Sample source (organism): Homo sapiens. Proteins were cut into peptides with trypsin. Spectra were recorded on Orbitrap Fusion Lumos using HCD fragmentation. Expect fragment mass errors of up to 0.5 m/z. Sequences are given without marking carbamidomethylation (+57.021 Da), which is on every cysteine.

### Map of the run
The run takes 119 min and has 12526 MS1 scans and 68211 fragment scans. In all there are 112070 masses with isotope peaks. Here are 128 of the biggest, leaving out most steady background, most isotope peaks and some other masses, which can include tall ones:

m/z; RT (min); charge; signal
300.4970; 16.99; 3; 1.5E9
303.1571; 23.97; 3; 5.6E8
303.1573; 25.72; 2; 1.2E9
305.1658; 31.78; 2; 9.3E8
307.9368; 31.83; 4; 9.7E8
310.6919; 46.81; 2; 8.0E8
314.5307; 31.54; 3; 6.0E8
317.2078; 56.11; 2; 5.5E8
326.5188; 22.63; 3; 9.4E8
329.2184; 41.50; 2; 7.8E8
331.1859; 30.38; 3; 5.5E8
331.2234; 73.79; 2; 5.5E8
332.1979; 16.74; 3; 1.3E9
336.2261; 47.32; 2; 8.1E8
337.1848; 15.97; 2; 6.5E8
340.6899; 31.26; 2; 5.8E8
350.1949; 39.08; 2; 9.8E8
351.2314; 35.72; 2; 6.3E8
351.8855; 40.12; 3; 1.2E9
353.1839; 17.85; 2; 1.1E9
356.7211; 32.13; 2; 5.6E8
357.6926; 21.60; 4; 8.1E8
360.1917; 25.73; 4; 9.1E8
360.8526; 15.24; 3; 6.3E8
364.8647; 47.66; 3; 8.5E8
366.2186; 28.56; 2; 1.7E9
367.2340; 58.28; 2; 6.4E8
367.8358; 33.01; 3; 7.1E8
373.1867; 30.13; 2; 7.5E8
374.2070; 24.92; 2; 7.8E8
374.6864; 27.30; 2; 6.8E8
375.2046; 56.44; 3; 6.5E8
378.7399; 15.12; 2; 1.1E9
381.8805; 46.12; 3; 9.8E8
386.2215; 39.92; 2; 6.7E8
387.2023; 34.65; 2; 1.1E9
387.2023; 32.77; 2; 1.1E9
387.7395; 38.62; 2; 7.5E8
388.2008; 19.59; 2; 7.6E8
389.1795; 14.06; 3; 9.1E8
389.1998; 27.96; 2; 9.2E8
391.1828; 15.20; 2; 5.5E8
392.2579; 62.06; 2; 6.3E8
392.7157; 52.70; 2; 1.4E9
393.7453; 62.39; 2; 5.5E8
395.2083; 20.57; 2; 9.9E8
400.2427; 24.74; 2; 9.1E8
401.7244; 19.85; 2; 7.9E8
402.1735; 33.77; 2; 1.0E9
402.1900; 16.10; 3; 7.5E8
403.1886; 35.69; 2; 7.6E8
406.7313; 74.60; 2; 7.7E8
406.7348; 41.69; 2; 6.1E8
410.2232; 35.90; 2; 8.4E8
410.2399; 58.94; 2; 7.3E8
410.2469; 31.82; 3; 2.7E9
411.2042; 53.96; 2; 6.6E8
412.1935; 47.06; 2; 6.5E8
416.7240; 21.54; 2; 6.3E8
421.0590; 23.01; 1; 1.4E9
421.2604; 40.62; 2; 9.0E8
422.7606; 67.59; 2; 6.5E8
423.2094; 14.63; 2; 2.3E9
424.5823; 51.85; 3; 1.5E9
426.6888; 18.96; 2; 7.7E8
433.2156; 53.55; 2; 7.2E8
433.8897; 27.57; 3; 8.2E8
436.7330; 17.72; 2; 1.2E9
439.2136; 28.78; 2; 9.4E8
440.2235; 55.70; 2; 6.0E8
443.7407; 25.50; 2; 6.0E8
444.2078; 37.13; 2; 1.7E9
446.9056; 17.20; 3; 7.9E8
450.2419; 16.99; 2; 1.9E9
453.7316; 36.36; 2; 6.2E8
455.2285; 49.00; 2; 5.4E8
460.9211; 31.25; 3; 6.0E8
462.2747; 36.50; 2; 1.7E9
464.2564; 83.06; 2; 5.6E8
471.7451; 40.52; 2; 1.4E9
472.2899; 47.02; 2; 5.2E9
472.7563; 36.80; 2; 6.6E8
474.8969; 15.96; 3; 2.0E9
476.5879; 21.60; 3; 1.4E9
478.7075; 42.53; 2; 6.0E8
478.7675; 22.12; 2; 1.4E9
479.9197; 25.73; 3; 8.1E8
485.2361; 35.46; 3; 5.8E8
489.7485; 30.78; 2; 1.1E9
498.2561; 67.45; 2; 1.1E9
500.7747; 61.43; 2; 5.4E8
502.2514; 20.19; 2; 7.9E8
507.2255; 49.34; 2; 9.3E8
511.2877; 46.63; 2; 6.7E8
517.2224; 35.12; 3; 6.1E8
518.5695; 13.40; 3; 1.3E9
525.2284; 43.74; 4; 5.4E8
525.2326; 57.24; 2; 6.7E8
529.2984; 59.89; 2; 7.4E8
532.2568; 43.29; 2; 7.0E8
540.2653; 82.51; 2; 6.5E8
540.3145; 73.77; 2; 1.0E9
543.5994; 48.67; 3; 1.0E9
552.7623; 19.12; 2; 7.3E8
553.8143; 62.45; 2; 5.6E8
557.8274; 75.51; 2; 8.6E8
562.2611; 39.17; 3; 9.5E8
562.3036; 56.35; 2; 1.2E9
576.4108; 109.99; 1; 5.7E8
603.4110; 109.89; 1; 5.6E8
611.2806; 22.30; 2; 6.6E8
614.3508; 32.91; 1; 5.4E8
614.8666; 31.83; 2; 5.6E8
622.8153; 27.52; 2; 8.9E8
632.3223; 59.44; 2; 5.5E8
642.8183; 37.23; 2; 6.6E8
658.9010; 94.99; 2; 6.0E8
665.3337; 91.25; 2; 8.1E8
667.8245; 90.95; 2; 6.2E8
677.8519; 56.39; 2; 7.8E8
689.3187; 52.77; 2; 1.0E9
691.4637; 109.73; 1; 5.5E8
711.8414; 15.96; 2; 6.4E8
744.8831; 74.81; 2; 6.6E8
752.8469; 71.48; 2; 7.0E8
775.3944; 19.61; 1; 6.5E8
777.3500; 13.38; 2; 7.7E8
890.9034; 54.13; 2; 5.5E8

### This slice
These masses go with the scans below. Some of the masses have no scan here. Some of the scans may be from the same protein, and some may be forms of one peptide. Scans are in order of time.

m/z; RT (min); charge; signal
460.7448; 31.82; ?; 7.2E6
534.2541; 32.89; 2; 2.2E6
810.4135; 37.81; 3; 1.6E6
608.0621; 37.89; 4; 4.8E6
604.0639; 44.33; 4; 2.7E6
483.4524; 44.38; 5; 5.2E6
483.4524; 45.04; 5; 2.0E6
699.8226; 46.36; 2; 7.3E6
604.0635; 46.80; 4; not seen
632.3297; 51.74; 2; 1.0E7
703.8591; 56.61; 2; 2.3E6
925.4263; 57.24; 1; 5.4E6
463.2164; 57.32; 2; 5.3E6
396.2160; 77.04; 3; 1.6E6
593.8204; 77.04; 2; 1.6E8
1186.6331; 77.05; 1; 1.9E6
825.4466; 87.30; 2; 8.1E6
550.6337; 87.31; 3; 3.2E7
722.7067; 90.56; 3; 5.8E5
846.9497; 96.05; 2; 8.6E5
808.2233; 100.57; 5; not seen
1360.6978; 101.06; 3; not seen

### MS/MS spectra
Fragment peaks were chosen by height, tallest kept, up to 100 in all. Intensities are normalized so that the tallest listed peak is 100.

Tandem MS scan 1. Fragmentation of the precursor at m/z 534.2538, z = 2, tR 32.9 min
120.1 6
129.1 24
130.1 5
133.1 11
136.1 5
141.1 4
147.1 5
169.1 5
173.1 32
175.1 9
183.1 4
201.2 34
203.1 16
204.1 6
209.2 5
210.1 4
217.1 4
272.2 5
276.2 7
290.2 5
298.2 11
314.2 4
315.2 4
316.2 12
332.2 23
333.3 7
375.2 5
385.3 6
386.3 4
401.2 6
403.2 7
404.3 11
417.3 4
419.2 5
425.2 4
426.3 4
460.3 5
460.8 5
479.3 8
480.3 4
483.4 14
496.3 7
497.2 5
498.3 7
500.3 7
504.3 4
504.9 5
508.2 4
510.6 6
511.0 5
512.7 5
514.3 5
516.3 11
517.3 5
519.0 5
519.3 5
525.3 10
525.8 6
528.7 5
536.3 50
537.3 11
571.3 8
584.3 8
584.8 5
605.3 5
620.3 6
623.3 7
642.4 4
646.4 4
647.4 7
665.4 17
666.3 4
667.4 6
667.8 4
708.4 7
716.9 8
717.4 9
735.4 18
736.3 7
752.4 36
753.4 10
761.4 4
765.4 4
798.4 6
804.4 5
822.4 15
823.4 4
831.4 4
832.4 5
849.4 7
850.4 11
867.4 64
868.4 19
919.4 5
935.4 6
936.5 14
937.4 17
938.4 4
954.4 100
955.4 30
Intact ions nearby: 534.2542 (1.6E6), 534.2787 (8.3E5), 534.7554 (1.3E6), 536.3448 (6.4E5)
Candidate: ISDSEGFKAN
Match probability: 0.99
Alternatives: -
Protein: Splicing factor, proline- and glutamine-rich (SFPQ, P23246)
Peaks accounted for:
| m/z | ion |
|---|---|
| 133.1 | y1 |
| 204.1 | y2 |
| 332.2 | y3 |
| 479.3 | y4 |
| 536.3 | y5 |
| 665.4 | y6 |
| 752.4 | y7 |
| 867.4 | y8 |
| 954.4 | y9 |
| 201.2 | b2 |
| 316.2 | b3 |
| 403.2 | b4 |
| 935.4 | b9 |
| 519.3 | y5-17 |
| 647.4 | y6-18 |
| 735.4 | y7-17 |
| 849.4 | y8-18 |
| 850.4 | y8-17 |
| 936.5 | y9-18 |
| 937.4 | y9-17 |
| 183.1 | b2-18 |
| 298.2 | b3-18 |
| 385.3 | b4-18 |
| 514.3 | b5-18 |
| 571.3 | b6-18 |
| 173.1 | a2 |
| 375.2 | a4 |
| 525.3 | p-18(2+) |
| 120.1 | imm F |
| 537.3 | y5 M+1 |
| 666.3 | y6 M+1 |
| 753.4 | y7 M+1 |
| 868.4 | y8 M+1 |
| 938.4 | y9-17 M+1 |
| 955.4 | y9 M+1 |

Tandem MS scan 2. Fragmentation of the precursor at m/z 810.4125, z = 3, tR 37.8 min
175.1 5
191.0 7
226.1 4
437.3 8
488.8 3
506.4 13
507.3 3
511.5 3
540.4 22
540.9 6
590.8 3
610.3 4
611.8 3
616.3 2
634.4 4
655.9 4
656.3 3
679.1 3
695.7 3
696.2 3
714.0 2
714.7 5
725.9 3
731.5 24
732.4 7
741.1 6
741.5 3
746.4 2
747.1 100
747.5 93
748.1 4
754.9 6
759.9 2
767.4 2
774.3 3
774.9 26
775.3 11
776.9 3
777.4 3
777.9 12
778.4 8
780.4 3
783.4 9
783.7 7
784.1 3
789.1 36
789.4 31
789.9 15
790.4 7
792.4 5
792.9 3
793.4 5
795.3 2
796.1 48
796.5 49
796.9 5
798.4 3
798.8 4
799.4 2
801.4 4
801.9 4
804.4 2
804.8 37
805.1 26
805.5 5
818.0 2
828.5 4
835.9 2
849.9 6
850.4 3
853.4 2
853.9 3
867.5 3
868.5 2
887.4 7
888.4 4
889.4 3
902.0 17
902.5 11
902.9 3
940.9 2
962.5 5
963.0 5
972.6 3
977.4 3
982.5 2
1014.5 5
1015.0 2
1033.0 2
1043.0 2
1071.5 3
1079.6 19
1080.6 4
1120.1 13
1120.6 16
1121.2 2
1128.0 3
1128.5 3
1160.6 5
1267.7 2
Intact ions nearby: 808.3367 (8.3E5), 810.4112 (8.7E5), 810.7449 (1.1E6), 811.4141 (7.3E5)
Candidate: [+43.0058]-M[+15.9949]PGGPKPGGGPGLSTPGGHPKPPHR
Match probability: 0.90
Alternatives: -
Protein: Splicing factor, proline- and glutamine-rich (SFPQ, P23246)
Peaks accounted for:
| m/z | ion |
|---|---|
| 175.1 | y1 |
| 506.4 | y4 |
| 731.5 | y6 |
| 982.5 | y9 |
| 1079.6 | y10 |
| 540.4 | y10(2+) |
| 1267.7 | y12 |
| 796.5 | y16(2+) |
| 902.0 | y19(2+) |
| 1120.6 | y24(2+) |
| 747.1 | y24(3+) |
| 191.0 | b1 |
| 804.8 | p-18(3+) |
| 507.3 | y4 M+1 |
| 732.4 | y6 M+1 |
| 1080.6 | y10 M+1 |

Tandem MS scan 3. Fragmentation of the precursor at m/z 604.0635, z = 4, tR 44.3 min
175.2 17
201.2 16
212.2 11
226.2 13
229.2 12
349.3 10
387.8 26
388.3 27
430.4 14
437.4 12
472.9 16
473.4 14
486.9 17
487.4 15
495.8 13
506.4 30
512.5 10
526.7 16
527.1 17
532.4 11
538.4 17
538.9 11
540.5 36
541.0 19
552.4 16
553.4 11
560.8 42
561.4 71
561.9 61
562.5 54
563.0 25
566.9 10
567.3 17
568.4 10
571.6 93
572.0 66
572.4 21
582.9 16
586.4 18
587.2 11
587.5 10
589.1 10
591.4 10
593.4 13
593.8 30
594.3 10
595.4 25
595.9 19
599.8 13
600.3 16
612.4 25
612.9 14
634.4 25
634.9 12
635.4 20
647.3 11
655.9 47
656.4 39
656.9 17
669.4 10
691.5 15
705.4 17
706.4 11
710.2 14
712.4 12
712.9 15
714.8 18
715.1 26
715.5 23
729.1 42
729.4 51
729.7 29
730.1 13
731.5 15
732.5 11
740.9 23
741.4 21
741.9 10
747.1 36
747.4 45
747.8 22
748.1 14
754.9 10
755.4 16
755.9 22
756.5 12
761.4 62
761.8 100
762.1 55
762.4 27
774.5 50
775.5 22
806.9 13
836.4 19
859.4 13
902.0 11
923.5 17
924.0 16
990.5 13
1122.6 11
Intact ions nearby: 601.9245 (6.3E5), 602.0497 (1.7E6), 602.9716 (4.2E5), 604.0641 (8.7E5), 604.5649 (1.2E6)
Candidate: no reliable match

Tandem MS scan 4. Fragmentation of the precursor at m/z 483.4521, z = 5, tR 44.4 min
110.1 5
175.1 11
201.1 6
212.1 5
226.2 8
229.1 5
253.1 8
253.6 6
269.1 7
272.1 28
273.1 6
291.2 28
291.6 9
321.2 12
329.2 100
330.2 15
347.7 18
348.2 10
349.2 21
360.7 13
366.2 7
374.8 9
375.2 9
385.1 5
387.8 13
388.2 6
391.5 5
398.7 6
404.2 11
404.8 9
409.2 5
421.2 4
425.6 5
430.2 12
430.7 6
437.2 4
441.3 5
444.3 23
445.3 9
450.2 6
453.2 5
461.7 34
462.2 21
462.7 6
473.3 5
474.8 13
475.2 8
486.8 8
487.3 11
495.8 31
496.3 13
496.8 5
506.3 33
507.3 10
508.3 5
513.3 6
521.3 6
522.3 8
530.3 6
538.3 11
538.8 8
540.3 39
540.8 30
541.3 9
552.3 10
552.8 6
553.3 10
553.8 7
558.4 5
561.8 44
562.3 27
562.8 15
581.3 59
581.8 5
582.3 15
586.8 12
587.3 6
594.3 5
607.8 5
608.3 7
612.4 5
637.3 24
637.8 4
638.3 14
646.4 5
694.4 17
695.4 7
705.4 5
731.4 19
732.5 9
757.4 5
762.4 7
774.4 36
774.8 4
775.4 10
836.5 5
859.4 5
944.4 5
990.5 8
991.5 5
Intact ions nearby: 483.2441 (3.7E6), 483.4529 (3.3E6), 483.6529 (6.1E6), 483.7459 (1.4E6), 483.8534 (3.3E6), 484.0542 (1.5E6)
Candidate: MPGGPKPGGGPGLSTPGGHPK[+43.0058]PPHR
Match probability: 0.85
Alternatives: -
Protein: Splicing factor, proline- and glutamine-rich (SFPQ, P23246)
Peaks accounted for:
| m/z | ion |
|---|---|
| 175.1 | y1 |
| 409.2 | y3 |
| 506.3 | y4 |
| 774.4 | y6 |
| 387.8 | y6(2+) |
| 561.8 | y10(2+) |
| 229.1 | b2 |
| 836.5 | b10 |
| 990.5 | b12 |
| 495.8 | b12(2+) |
| 552.3 | b13(2+) |
| 646.4 | b15(2+) |
| 757.4 | y6-17 |
| 705.4 | b8-17 |
| 762.4 | b9-17 |
| 486.8 | b12-18(2+) |
| 586.8 | b14-18(2+) |
| 201.1 | a2 |
| 110.1 | imm H |
| 507.3 | y4 M+1 |
| 991.5 | b12 M+1 |

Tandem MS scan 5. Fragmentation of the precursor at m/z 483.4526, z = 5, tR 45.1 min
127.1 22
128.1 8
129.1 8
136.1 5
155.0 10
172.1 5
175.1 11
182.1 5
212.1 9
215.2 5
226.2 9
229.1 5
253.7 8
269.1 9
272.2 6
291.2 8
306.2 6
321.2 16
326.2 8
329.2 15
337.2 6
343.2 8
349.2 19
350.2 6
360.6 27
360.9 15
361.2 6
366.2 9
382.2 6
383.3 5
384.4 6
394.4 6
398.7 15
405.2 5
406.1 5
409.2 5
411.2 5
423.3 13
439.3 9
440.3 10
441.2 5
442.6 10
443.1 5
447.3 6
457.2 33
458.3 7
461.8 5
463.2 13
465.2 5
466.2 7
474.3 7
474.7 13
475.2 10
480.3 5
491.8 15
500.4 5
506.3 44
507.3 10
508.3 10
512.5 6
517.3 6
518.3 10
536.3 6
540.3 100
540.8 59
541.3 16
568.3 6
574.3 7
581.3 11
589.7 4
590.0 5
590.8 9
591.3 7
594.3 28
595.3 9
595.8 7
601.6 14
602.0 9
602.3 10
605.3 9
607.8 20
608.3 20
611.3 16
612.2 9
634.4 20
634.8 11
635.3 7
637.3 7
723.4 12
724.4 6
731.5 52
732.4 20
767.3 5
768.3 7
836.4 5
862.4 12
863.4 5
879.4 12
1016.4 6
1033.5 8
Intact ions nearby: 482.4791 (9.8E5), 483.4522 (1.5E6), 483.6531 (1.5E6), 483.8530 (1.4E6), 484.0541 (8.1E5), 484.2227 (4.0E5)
Relative to scan 2, this peptide measures about 15.99 Da lighter. Shared peaks include that scan's y4, y6 and y10(2+).
Candidate: [+43.0058]-MPGGPKPGGGPGLSTPGGHPKPPHR
Match probability: 0.80
Alternatives: MPGGPK[+43.0058]PGGGPGLSTPGGHPKPPHR [0.05]
Positional isomers that this scan does not fully resolve.
Protein: Splicing factor, proline- and glutamine-rich (SFPQ, P23246)
Fragments explained for the first candidate:
| m/z | ion |
|---|---|
| 409.2 | y3 |
| 506.3 | y4 |
| 634.4 | y5 |
| 731.5 | y6 |
| 366.2 | y6(2+) |
| 491.8 | y9(2+) |
| 540.3 | y10(2+) |
| 590.8 | y11(2+) |
| 634.8 | y12(2+) |
| 602.0 | y19(3+) |
| 272.2 | b2 |
| 329.2 | b3 |
| 611.3 | b6 |
| 306.2 | b6(2+) |
| 879.4 | b10 |
| 440.3 | b10(2+) |
| 1033.5 | b12 |
| 517.3 | b12(2+) |
| 465.2 | b5-18 |
| 862.4 | b10-17 |
| 508.3 | b12-18(2+) |
| 608.3 | b14-18(2+) |
| 175.1 | y1 or b1 |
| 594.3 | b6-17 or b20(3+) |
| 507.3 | y4 M+1 |
| 732.4 | y6 M+1 |
| 863.4 | b10-17 M+1 |

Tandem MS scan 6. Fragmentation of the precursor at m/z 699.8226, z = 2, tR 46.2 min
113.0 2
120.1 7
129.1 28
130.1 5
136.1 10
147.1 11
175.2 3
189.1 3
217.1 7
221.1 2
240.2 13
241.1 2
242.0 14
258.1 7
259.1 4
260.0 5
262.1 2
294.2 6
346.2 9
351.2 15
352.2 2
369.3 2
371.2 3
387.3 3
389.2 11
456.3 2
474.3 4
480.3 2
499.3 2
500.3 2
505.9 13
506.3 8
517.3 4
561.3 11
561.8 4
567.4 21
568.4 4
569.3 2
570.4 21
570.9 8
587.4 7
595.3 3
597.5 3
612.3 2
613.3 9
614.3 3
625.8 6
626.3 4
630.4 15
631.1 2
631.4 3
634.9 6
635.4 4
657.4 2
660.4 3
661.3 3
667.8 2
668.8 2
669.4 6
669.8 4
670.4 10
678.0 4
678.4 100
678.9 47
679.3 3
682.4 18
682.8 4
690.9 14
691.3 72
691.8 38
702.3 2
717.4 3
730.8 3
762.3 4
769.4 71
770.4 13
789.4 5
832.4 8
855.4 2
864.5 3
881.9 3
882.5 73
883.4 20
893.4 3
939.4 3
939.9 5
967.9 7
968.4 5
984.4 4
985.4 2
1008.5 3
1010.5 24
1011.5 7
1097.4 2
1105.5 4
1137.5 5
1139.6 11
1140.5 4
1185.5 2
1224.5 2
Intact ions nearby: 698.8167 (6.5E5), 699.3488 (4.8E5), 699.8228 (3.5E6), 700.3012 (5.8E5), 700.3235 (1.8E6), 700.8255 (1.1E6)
Candidate: [+43.0058]-SEEKISDSEGFK
Match probability: 0.85
Alternatives: -
Protein: Splicing factor, proline- and glutamine-rich (SFPQ, P23246)
Peaks accounted for:
| m/z | ion |
|---|---|
| 147.1 | y1 |
| 294.2 | y2 |
| 351.2 | y3 |
| 480.3 | y4 |
| 567.4 | y5 |
| 682.4 | y6 |
| 769.4 | y7 |
| 882.5 | y8 |
| 1010.5 | y9 |
| 505.9 | y9(2+) |
| 1139.6 | y10 |
| 570.4 | y10(2+) |
| 260.0 | b2 |
| 389.2 | b3 |
| 517.3 | b4 |
| 630.4 | b5 |
| 717.4 | b6 |
| 832.4 | b7 |
| 1105.5 | b10 |
| 129.1 | y1-18 |
| 864.5 | y8-18 |
| 561.3 | y10-18(2+) |
| 242.0 | b2-18 |
| 371.2 | b3-18 |
| 499.3 | b4-18 |
| 500.3 | b4-17 |
| 612.3 | b5-18 |
| 613.3 | b5-17 |
| 690.9 | p-18(2+) |
| 120.1 | imm F |
| 352.2 | y3 M+1 |
| 568.4 | y5 M+1 |
| 614.3 | b5-17 M+1 |
| 770.4 | y7 M+1 |
| 883.4 | y8 M+1 |
| 1011.5 | y9 M+1 |
| 1140.5 | y10 M+1 |

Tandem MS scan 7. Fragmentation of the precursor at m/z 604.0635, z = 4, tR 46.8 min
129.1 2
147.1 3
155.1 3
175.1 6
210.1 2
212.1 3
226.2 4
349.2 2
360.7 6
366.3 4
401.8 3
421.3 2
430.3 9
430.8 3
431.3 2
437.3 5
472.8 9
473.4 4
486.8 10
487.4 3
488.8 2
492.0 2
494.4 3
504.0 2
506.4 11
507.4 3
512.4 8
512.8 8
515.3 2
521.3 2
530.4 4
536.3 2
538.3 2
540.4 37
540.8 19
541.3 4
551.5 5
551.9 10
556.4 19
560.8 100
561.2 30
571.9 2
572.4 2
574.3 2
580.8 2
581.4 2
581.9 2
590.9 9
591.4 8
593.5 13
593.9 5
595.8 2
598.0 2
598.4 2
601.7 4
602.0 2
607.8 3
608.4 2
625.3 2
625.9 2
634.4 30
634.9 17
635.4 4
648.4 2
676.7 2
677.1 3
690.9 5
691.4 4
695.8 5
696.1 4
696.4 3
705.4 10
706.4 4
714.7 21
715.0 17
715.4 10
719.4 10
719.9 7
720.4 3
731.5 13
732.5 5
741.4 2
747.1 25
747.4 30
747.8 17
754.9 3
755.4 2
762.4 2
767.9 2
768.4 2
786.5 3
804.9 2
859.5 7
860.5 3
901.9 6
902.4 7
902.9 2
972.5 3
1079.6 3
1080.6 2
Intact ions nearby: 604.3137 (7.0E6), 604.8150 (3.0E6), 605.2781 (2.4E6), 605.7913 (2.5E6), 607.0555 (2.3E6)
Candidate: unidentified

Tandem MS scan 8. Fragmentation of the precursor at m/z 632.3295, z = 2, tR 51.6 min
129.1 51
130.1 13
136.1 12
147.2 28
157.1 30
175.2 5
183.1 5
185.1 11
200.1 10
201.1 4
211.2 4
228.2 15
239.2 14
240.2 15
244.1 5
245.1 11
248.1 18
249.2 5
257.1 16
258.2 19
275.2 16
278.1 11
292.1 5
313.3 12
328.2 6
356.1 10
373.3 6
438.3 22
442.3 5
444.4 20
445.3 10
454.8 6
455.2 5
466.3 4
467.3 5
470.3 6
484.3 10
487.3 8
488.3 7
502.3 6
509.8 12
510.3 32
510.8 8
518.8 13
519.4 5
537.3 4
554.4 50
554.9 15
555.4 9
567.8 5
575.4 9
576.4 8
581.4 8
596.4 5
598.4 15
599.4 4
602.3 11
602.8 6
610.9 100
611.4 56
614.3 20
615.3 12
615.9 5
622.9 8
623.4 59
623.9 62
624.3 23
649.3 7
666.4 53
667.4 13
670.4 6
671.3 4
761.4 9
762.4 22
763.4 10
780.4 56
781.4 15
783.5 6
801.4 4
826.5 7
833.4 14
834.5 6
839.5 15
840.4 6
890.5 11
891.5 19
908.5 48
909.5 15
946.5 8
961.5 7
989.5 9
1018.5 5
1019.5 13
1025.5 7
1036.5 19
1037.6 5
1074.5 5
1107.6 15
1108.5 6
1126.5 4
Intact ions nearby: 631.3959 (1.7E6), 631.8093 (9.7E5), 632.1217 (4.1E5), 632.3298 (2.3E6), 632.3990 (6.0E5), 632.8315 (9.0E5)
Candidate: [+43.0058]-LAQKNPMYQK
Match probability: 0.90
Alternatives: -
Protein: Splicing factor, proline- and glutamine-rich (SFPQ, P23246)
Peaks accounted for:
| m/z | ion |
|---|---|
| 147.2 | y1 |
| 275.2 | y2 |
| 438.3 | y3 |
| 666.4 | y5 |
| 780.4 | y6 |
| 908.5 | y7 |
| 454.8 | y7(2+) |
| 1036.5 | y8 |
| 518.8 | y8(2+) |
| 1107.6 | y9 |
| 554.4 | y9(2+) |
| 157.1 | b1 |
| 228.2 | b2 |
| 356.1 | b3 |
| 484.3 | b4 |
| 598.4 | b5 |
| 826.5 | b7 |
| 989.5 | b8 |
| 257.1 | y2-18 |
| 258.2 | y2-17 |
| 649.3 | y5-17 |
| 891.5 | y7-17 |
| 1018.5 | y8-18 |
| 466.3 | b4-18 |
| 467.3 | b4-17 |
| 581.4 | b5-17 |
| 129.1 | a1 |
| 200.1 | a2 |
| 328.2 | a3 |
| 961.5 | a8 |
| 623.4 | p-18(2+) |
| 136.1 | imm Y |
| 599.4 | b5 M+1 |
| 667.4 | y5 M+1 |
| 781.4 | y6 M+1 |
| 909.5 | y7 M+1 |
| 1037.6 | y8 M+1 |
| 1108.5 | y9 M+1 |

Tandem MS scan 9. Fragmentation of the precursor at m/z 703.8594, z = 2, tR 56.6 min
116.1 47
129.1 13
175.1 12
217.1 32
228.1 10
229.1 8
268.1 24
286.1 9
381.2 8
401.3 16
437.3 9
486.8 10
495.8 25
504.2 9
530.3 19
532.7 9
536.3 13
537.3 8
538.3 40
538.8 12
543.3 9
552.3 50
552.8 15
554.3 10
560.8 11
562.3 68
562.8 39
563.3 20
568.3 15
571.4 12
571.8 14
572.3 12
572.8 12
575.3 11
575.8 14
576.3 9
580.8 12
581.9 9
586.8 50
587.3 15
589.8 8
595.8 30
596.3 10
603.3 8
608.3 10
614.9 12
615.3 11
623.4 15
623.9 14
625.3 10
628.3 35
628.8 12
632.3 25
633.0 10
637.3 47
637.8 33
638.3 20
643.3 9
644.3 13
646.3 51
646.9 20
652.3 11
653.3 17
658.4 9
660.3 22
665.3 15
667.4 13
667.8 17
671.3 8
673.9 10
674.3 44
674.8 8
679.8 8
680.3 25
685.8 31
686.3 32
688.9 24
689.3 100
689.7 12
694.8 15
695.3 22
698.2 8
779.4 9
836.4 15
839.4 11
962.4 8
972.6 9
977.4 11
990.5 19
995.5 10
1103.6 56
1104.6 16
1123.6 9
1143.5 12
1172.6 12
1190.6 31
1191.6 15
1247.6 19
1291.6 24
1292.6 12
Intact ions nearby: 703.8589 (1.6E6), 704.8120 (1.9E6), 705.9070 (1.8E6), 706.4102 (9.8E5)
Against scan 4, this peptide measures about 1006.52 Da lighter. Recurring here: that scan's b2, b10, b12 and b15(2+).
Candidate: MPGGPKPGGGPGLSTP
Match probability: 0.99
Alternatives: -
Protein: Splicing factor, proline- and glutamine-rich (SFPQ, P23246)
Peaks accounted for:
| m/z | ion |
|---|---|
| 116.1 | y1 |
| 217.1 | y2 |
| 571.4 | y6 |
| 628.3 | y7 |
| 839.4 | y10 |
| 589.8 | y14(2+) |
| 229.1 | b2 |
| 286.1 | b3 |
| 568.3 | b6 |
| 665.3 | b7 |
| 779.4 | b9 |
| 836.4 | b10 |
| 990.5 | b12 |
| 1103.6 | b13 |
| 1190.6 | b14 |
| 595.8 | b14(2+) |
| 1291.6 | b15 |
| 646.3 | b15(2+) |
| 667.4 | y8-18 |
| 268.1 | b3-18 |
| 381.2 | b9-18(2+) |
| 1172.6 | b14-18 |
| 552.3 | b13(2+) or y13-18(2+) |
| 694.8 | p-18(2+) |
| 1191.6 | b14 M+1 |
| 1292.6 | b15 M+1 |

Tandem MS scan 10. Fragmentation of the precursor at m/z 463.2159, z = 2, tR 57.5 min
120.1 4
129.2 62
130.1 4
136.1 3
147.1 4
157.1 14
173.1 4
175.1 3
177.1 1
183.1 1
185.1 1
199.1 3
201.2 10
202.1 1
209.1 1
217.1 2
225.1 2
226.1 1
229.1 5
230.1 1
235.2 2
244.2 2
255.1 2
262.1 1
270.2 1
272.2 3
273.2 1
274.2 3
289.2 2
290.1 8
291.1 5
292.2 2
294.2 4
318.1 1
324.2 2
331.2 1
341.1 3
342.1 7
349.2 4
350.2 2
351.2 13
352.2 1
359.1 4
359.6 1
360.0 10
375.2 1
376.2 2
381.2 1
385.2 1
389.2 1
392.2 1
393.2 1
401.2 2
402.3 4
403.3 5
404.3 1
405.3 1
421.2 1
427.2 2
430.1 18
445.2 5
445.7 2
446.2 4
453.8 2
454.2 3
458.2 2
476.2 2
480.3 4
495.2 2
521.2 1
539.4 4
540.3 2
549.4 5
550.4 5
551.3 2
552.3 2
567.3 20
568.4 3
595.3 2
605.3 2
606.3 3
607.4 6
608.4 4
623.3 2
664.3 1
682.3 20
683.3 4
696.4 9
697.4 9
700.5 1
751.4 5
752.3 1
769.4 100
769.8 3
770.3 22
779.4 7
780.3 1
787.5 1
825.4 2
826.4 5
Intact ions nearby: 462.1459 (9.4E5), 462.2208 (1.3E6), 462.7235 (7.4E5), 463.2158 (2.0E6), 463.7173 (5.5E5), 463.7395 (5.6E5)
Relative to scan 6, this peptide measures about 473.21 Da lighter. Recurring here: that scan's y1, y2, y3, y4, y5, y6 and y7. Shifted by that mass: that scan's b5 to 157.1 (b1 here), b6 to 244.2 (b2 here).
Candidate: [+43.0058]-ISDSEGFK
Match probability: 0.85
Alternatives: -
Protein: Splicing factor, proline- and glutamine-rich (SFPQ, P23246)
Peaks accounted for:
| m/z | ion |
|---|---|
| 147.1 | y1 |
| 294.2 | y2 |
| 351.2 | y3 |
| 480.3 | y4 |
| 567.3 | y5 |
| 682.3 | y6 |
| 769.4 | y7 |
| 157.1 | b1 |
| 244.2 | b2 |
| 446.2 | b4 |
| 779.4 | b7 |
| 549.4 | y5-18 |
| 341.1 | b3-18 |
| 129.2 | a1 |
| 120.1 | imm F |
| 352.2 | y3 M+1 |
| 568.4 | y5 M+1 |
| 683.3 | y6 M+1 |
| 780.3 | b7 M+1 |

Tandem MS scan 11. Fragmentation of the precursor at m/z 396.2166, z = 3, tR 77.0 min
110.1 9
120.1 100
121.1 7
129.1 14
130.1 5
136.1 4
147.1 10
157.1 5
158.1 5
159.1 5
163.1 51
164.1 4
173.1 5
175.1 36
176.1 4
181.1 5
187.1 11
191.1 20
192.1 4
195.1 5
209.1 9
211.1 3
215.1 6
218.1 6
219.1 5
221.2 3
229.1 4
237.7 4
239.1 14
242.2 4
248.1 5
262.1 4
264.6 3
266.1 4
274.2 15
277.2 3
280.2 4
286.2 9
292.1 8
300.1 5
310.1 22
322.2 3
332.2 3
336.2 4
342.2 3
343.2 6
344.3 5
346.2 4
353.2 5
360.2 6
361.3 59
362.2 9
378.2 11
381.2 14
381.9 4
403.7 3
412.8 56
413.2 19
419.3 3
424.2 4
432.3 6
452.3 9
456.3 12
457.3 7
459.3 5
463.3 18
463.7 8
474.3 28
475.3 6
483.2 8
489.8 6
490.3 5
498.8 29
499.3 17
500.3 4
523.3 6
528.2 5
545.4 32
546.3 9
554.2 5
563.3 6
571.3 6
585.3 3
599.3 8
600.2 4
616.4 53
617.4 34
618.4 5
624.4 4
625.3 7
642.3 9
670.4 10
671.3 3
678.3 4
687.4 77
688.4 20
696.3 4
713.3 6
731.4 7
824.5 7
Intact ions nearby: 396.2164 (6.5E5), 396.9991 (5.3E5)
Candidate: [+43.0058]-FATHAAALSVR
Match probability: 0.85
Alternatives: -
Protein: Splicing factor, proline- and glutamine-rich (SFPQ, P23246)
Peaks accounted for:
| m/z | ion |
|---|---|
| 175.1 | y1 |
| 274.2 | y2 |
| 361.3 | y3 |
| 474.3 | y4 |
| 545.4 | y5 |
| 616.4 | y6 |
| 687.4 | y7 |
| 824.5 | y8 |
| 412.8 | y8(2+) |
| 463.3 | y9(2+) |
| 498.8 | y10(2+) |
| 191.1 | b1 |
| 262.1 | b2 |
| 571.3 | b5 |
| 286.2 | b5(2+) |
| 642.3 | b6 |
| 713.3 | b7 |
| 343.2 | y3-18 |
| 456.3 | y4-18 |
| 163.1 | a1 |
| 110.1 | imm H |
| 120.1 | imm F |
| 362.2 | y3 M+1 |
| 475.3 | y4 M+1 |
| 546.3 | y5 M+1 |
| 688.4 | y7 M+1 |

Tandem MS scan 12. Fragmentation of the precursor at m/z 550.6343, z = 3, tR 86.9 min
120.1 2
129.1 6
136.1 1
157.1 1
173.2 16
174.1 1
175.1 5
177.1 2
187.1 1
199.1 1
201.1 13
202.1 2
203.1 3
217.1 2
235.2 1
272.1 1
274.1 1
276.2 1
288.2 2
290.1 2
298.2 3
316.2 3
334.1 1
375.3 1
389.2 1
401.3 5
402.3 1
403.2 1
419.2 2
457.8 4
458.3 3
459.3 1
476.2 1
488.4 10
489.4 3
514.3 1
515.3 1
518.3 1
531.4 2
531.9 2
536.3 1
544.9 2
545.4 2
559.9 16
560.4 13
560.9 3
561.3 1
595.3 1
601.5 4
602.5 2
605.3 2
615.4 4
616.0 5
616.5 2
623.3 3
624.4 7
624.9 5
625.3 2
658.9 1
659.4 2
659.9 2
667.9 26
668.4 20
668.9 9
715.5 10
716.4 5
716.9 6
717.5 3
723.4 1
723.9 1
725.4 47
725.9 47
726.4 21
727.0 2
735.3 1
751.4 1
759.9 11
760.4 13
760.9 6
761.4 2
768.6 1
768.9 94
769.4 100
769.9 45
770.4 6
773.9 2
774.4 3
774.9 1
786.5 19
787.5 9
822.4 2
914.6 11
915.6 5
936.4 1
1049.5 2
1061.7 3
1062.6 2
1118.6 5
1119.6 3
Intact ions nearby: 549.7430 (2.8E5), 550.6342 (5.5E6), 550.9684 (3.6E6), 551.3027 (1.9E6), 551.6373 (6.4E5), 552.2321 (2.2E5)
Compared with scan 1, the neutral mass is about 582.39 Da heavier. Recurring here: scan 1's b2 and b3. Moved by the same mass: that scan's y1 to 715.5 (y6 here), y2 to 786.5 (y7 here), y3 to 914.6 (y8 here), y4 to 1061.7 (y9 here), y5 to 1118.6 (y10 here).
Candidate: ISDSEGFKANLSLLR
Match probability: 0.99
Alternatives: -
Protein: Splicing factor, proline- and glutamine-rich (SFPQ, P23246)
Peaks accounted for:
| m/z | ion |
|---|---|
| 175.1 | y1 |
| 401.3 | y3 |
| 488.4 | y4 |
| 601.5 | y5 |
| 715.5 | y6 |
| 786.5 | y7 |
| 914.6 | y8 |
| 457.8 | y8(2+) |
| 1061.7 | y9 |
| 531.4 | y9(2+) |
| 1118.6 | y10 |
| 559.9 | y10(2+) |
| 624.4 | y11(2+) |
| 667.9 | y12(2+) |
| 725.4 | y13(2+) |
| 769.4 | y14(2+) |
| 201.1 | b2 |
| 316.2 | b3 |
| 615.4 | y11-18(2+) |
| 759.9 | y14-18(2+) |
| 298.2 | b3-18 |
| 173.2 | a2 |
| 402.3 | y3 M+1 |
| 489.4 | y4 M+1 |
| 602.5 | y5 M+1 |
| 787.5 | y7 M+1 |
| 915.6 | y8 M+1 |
| 1062.6 | y9 M+1 |
| 1119.6 | y10 M+1 |

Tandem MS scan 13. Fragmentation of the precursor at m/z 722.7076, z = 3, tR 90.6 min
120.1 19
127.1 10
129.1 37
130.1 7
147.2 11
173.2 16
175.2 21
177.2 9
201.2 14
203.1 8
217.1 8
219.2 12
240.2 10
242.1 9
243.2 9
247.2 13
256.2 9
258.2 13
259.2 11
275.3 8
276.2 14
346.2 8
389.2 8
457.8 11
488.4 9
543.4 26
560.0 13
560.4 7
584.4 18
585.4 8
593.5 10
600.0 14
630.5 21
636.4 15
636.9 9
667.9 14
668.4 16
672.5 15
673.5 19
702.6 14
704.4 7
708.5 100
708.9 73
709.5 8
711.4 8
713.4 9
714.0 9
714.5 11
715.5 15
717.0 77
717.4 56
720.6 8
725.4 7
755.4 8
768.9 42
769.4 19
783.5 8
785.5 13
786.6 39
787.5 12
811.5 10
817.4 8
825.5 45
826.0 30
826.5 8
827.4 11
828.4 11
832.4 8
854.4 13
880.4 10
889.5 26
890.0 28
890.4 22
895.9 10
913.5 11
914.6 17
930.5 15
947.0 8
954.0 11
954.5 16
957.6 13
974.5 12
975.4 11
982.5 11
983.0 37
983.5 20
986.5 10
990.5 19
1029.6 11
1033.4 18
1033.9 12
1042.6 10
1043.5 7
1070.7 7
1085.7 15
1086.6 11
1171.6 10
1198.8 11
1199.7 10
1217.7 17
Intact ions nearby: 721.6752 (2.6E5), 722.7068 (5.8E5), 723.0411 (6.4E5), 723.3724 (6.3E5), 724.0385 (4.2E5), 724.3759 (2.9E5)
Compared with scan 6, the neutral mass is about 767.47 Da heavier. Shared peaks include scan 6's b3, b6 and b7. Shifted by that mass, divided by the ion's charge: that scan's y1 to 914.6 (y8 here), y9(2+) to 889.5 (y16(2+) here), y10(2+) to 954.0 (y17(2+) here).
Candidate: [+43.0058]-SEEKISDSEGFKANLSLLR
Match probability: 0.90
Alternatives: -
Protein: Splicing factor, proline- and glutamine-rich (SFPQ, P23246)
Peaks accounted for:
| m/z | ion |
|---|---|
| 175.2 | y1 |
| 488.4 | y4 |
| 715.5 | y6 |
| 786.6 | y7 |
| 914.6 | y8 |
| 457.8 | y8(2+) |
| 560.0 | y10(2+) |
| 667.9 | y12(2+) |
| 725.4 | y13(2+) |
| 768.9 | y14(2+) |
| 825.5 | y15(2+) |
| 889.5 | y16(2+) |
| 954.0 | y17(2+) |
| 389.2 | b3 |
| 717.4 | b6 |
| 832.4 | b7 |
| 783.5 | b14(2+) |
| 584.4 | y5-17 |
| 242.1 | b2-18 |
| 717.0 | p-18(3+) |
| 120.1 | imm F |
| 585.4 | y5-17 M+1 |
| 787.5 | y7 M+1 |

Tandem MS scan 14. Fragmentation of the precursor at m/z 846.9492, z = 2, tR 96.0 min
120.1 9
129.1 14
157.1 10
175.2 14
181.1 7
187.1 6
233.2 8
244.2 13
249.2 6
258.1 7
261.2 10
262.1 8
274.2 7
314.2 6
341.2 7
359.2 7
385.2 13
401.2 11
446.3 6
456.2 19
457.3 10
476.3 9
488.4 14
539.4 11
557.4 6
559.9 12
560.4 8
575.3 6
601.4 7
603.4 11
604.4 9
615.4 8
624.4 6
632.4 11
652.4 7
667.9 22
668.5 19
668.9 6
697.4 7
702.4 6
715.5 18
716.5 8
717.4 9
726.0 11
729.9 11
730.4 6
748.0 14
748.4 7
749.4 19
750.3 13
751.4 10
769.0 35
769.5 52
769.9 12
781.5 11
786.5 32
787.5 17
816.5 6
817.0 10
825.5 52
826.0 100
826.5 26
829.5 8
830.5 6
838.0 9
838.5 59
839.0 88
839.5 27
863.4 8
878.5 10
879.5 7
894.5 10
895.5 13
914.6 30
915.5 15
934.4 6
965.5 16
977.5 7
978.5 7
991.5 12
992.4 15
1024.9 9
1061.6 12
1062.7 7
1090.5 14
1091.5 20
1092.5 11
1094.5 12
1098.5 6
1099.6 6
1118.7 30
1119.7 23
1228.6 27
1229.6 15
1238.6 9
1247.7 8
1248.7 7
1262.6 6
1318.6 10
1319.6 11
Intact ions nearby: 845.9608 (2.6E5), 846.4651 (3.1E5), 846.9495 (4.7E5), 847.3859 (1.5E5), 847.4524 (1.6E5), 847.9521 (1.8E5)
Relative to scan 12, the neutral mass is about 43.00 Da heavier. Shared peaks include scan 12's y7, y8, y9, y10, y10(2+), y11(2+), y12(2+) and y14(2+). Shifted by that mass: scan 12's b2 to 244.2, b3 to 359.2.
Candidate: [+43.0058]-ISDSEGFKANLSLLR
Match probability: 0.85
Alternatives: -
Protein: Splicing factor, proline- and glutamine-rich (SFPQ, P23246)
Peaks accounted for:
| m/z | ion |
|---|---|
| 175.2 | y1 |
| 401.2 | y3 |
| 488.4 | y4 |
| 601.4 | y5 |
| 715.5 | y6 |
| 786.5 | y7 |
| 914.6 | y8 |
| 1061.6 | y9 |
| 1118.7 | y10 |
| 559.9 | y10(2+) |
| 1247.7 | y11 |
| 624.4 | y11(2+) |
| 667.9 | y12(2+) |
| 769.0 | y14(2+) |
| 157.1 | b1 |
| 244.2 | b2 |
| 359.2 | b3 |
| 446.3 | b4 |
| 575.3 | b5 |
| 632.4 | b6 |
| 978.5 | b9 |
| 697.4 | y6-18 |
| 341.2 | b3-18 |
| 557.4 | b5-18 |
| 129.1 | a1 |
| 838.0 | p-18(2+) |
| 120.1 | imm F |
| 716.5 | y6 M+1 |
| 787.5 | y7 M+1 |
| 915.5 | y8 M+1 |
| 1062.7 | y9 M+1 |
| 1119.7 | y10 M+1 |
| 1248.7 | y11 M+1 |

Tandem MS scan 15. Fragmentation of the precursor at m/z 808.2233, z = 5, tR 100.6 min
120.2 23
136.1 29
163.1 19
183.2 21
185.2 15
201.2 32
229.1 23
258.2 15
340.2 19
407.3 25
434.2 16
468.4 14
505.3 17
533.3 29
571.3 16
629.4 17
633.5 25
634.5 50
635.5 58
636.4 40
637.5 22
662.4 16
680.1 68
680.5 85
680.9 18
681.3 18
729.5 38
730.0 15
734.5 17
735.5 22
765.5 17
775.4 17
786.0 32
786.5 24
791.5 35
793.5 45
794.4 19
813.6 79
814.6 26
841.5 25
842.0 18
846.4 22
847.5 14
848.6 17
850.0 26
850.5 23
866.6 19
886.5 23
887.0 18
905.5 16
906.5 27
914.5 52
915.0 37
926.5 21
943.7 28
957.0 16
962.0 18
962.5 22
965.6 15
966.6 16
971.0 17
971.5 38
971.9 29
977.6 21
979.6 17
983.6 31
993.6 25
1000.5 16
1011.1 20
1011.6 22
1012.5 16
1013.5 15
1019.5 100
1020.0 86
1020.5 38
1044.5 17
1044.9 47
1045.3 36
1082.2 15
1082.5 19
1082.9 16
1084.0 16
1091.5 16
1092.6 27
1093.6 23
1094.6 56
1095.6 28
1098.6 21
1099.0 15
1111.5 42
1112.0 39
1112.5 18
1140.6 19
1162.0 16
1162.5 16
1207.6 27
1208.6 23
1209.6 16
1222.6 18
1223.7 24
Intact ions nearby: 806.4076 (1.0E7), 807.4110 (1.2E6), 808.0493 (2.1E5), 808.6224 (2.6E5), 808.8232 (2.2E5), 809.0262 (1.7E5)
Candidate: CSEGVFLLTTTPRPVIVEPLEQLDDEDGLPEKLAQK
Match probability: 0.99
Alternatives: -
Protein: Splicing factor, proline- and glutamine-rich (SFPQ, P23246)
Peaks accounted for:
| m/z | ion |
|---|---|
| 813.6 | y7 |
| 926.5 | y8 |
| 983.6 | y9 |
| 1098.6 | y10 |
| 729.5 | y13(2+) |
| 786.0 | y14(2+) |
| 914.5 | y16(2+) |
| 1019.5 | y18(2+) |
| 1044.9 | y28(3+) |
| 434.2 | b4 |
| 533.3 | b5 |
| 793.5 | b7 |
| 906.5 | b8 |
| 886.5 | b16(2+) |
| 662.4 | b6-18 |
| 775.4 | b7-18 |
| 680.1 | y18(3+) or b6 |
| 120.2 | imm F |
| 794.4 | b7 M+1 |
| 814.6 | y7 M+1 |

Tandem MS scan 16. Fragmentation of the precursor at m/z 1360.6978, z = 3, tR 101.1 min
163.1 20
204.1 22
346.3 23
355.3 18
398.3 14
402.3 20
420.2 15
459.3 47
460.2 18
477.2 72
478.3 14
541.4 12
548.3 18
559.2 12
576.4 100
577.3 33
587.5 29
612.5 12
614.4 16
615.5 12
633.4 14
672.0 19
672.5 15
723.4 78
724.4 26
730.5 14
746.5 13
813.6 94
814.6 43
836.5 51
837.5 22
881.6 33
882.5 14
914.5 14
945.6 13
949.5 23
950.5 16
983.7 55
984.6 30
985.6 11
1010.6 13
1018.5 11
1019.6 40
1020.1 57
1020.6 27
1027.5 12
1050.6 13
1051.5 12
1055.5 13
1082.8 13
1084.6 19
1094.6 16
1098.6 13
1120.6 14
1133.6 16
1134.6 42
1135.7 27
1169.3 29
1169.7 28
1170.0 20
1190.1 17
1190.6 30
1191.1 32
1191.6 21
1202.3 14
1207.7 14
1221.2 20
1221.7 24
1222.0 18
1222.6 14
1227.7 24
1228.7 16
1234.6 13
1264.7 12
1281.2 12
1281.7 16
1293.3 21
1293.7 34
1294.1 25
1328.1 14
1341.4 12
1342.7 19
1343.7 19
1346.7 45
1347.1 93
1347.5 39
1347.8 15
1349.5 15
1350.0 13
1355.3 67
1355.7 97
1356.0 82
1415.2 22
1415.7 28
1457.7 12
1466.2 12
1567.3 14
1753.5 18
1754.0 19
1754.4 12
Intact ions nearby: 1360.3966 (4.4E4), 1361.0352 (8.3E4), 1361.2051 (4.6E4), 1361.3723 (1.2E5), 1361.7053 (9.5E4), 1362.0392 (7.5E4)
Relative to scan 15, the neutral mass is about 42.99 Da heavier. Shared peaks include scan 15's y7, y9, y10, y16(2+) and y18(2+). Moved by the same mass: scan 15's b4 to 477.2, b5 to 576.4, b7 to 836.5, b8 to 949.5.
Candidate: [+43.0058]-CSEGVFLLTTTPRPVIVEPLEQLDDEDGLPEKLAQK
Match probability: 0.90
Alternatives: -
Protein: Splicing factor, proline- and glutamine-rich (SFPQ, P23246)
Peaks accounted for:
| m/z | ion |
|---|---|
| 346.3 | y3 |
| 459.3 | y4 |
| 587.5 | y5 |
| 813.6 | y7 |
| 983.7 | y9 |
| 1098.6 | y10 |
| 1227.7 | y11 |
| 614.4 | y11(2+) |
| 1342.7 | y12 |
| 672.0 | y12(2+) |
| 1457.7 | y13 |
| 914.5 | y16(2+) |
| 1019.6 | y18(2+) |
| 1190.1 | y21(2+) |
| 1415.2 | y25(2+) |
| 204.1 | b1 |
| 420.2 | b3 |
| 477.2 | b4 |
| 576.4 | b5 |
| 723.4 | b6 |
| 836.5 | b7 |
| 949.5 | b8 |
| 1050.6 | b9 |
| 402.3 | b3-18 |
| 1234.6 | b11-18 |
| 548.3 | a5 |
| 1133.6 | b10-18 or y20(2+) |
| 460.2 | y4 M+1 |
| 478.3 | b4 M+1 |
| 577.3 | b5 M+1 |
| 724.4 | b6 M+1 |
| 814.6 | y7 M+1 |
| 837.5 | b7 M+1 |
| 950.5 | b8 M+1 |
| 984.6 | y9 M+1 |
| 1228.7 | y11 M+1 |
| 1343.7 | y12 M+1 |

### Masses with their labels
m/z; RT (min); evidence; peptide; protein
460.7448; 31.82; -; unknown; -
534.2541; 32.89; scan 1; ISDSEGFKAN; SFPQ
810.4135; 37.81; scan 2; [+43.0058]-M[+15.9949]PGGPKPGGGPGLSTPGGHPKPPHR; SFPQ
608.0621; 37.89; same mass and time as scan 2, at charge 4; [+43.0058]-M[+15.9949]PGGPKPGGGPGLSTPGGHPKPPHR; SFPQ
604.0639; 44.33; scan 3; unknown; -
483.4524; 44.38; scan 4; MPGGPKPGGGPGLSTPGGHPK[+43.0058]PPHR; SFPQ
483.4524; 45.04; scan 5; [+43.0058]-MPGGPKPGGGPGLSTPGGHPKPPHR (site uncertain); SFPQ
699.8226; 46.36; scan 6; [+43.0058]-SEEKISDSEGFK; SFPQ
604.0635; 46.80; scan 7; unknown; -
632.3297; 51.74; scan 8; [+43.0058]-LAQKNPMYQK; SFPQ
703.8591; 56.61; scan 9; MPGGPKPGGGPGLSTP; SFPQ
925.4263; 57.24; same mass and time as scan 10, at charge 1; [+43.0058]-ISDSEGFK; SFPQ
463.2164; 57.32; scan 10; [+43.0058]-ISDSEGFK; SFPQ
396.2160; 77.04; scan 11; [+43.0058]-FATHAAALSVR; SFPQ
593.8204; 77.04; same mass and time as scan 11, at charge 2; [+43.0058]-FATHAAALSVR; SFPQ
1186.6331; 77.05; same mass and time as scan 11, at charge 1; [+43.0058]-FATHAAALSVR; SFPQ
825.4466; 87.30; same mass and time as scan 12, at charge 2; ISDSEGFKANLSLLR; SFPQ
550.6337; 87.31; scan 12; ISDSEGFKANLSLLR; SFPQ
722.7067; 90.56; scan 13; [+43.0058]-SEEKISDSEGFKANLSLLR; SFPQ
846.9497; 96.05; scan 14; [+43.0058]-ISDSEGFKANLSLLR; SFPQ
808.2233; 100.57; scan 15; CSEGVFLLTTTPRPVIVEPLEQLDDEDGLPEKLAQK; SFPQ
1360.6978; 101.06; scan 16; [+43.0058]-CSEGVFLLTTTPRPVIVEPLEQLDDEDGLPEKLAQK; SFPQ

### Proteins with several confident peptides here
- Scans 1, 2, 4, 5, 6, 8, 9, 10, 11, 12, 13, 14, 15 and 16: 10 peptides of Splicing factor, proline- and glutamine-rich (SFPQ, P23246). These scans cover residues 212-236, 268-286, 366-376 and 431-472 of its 707 residues.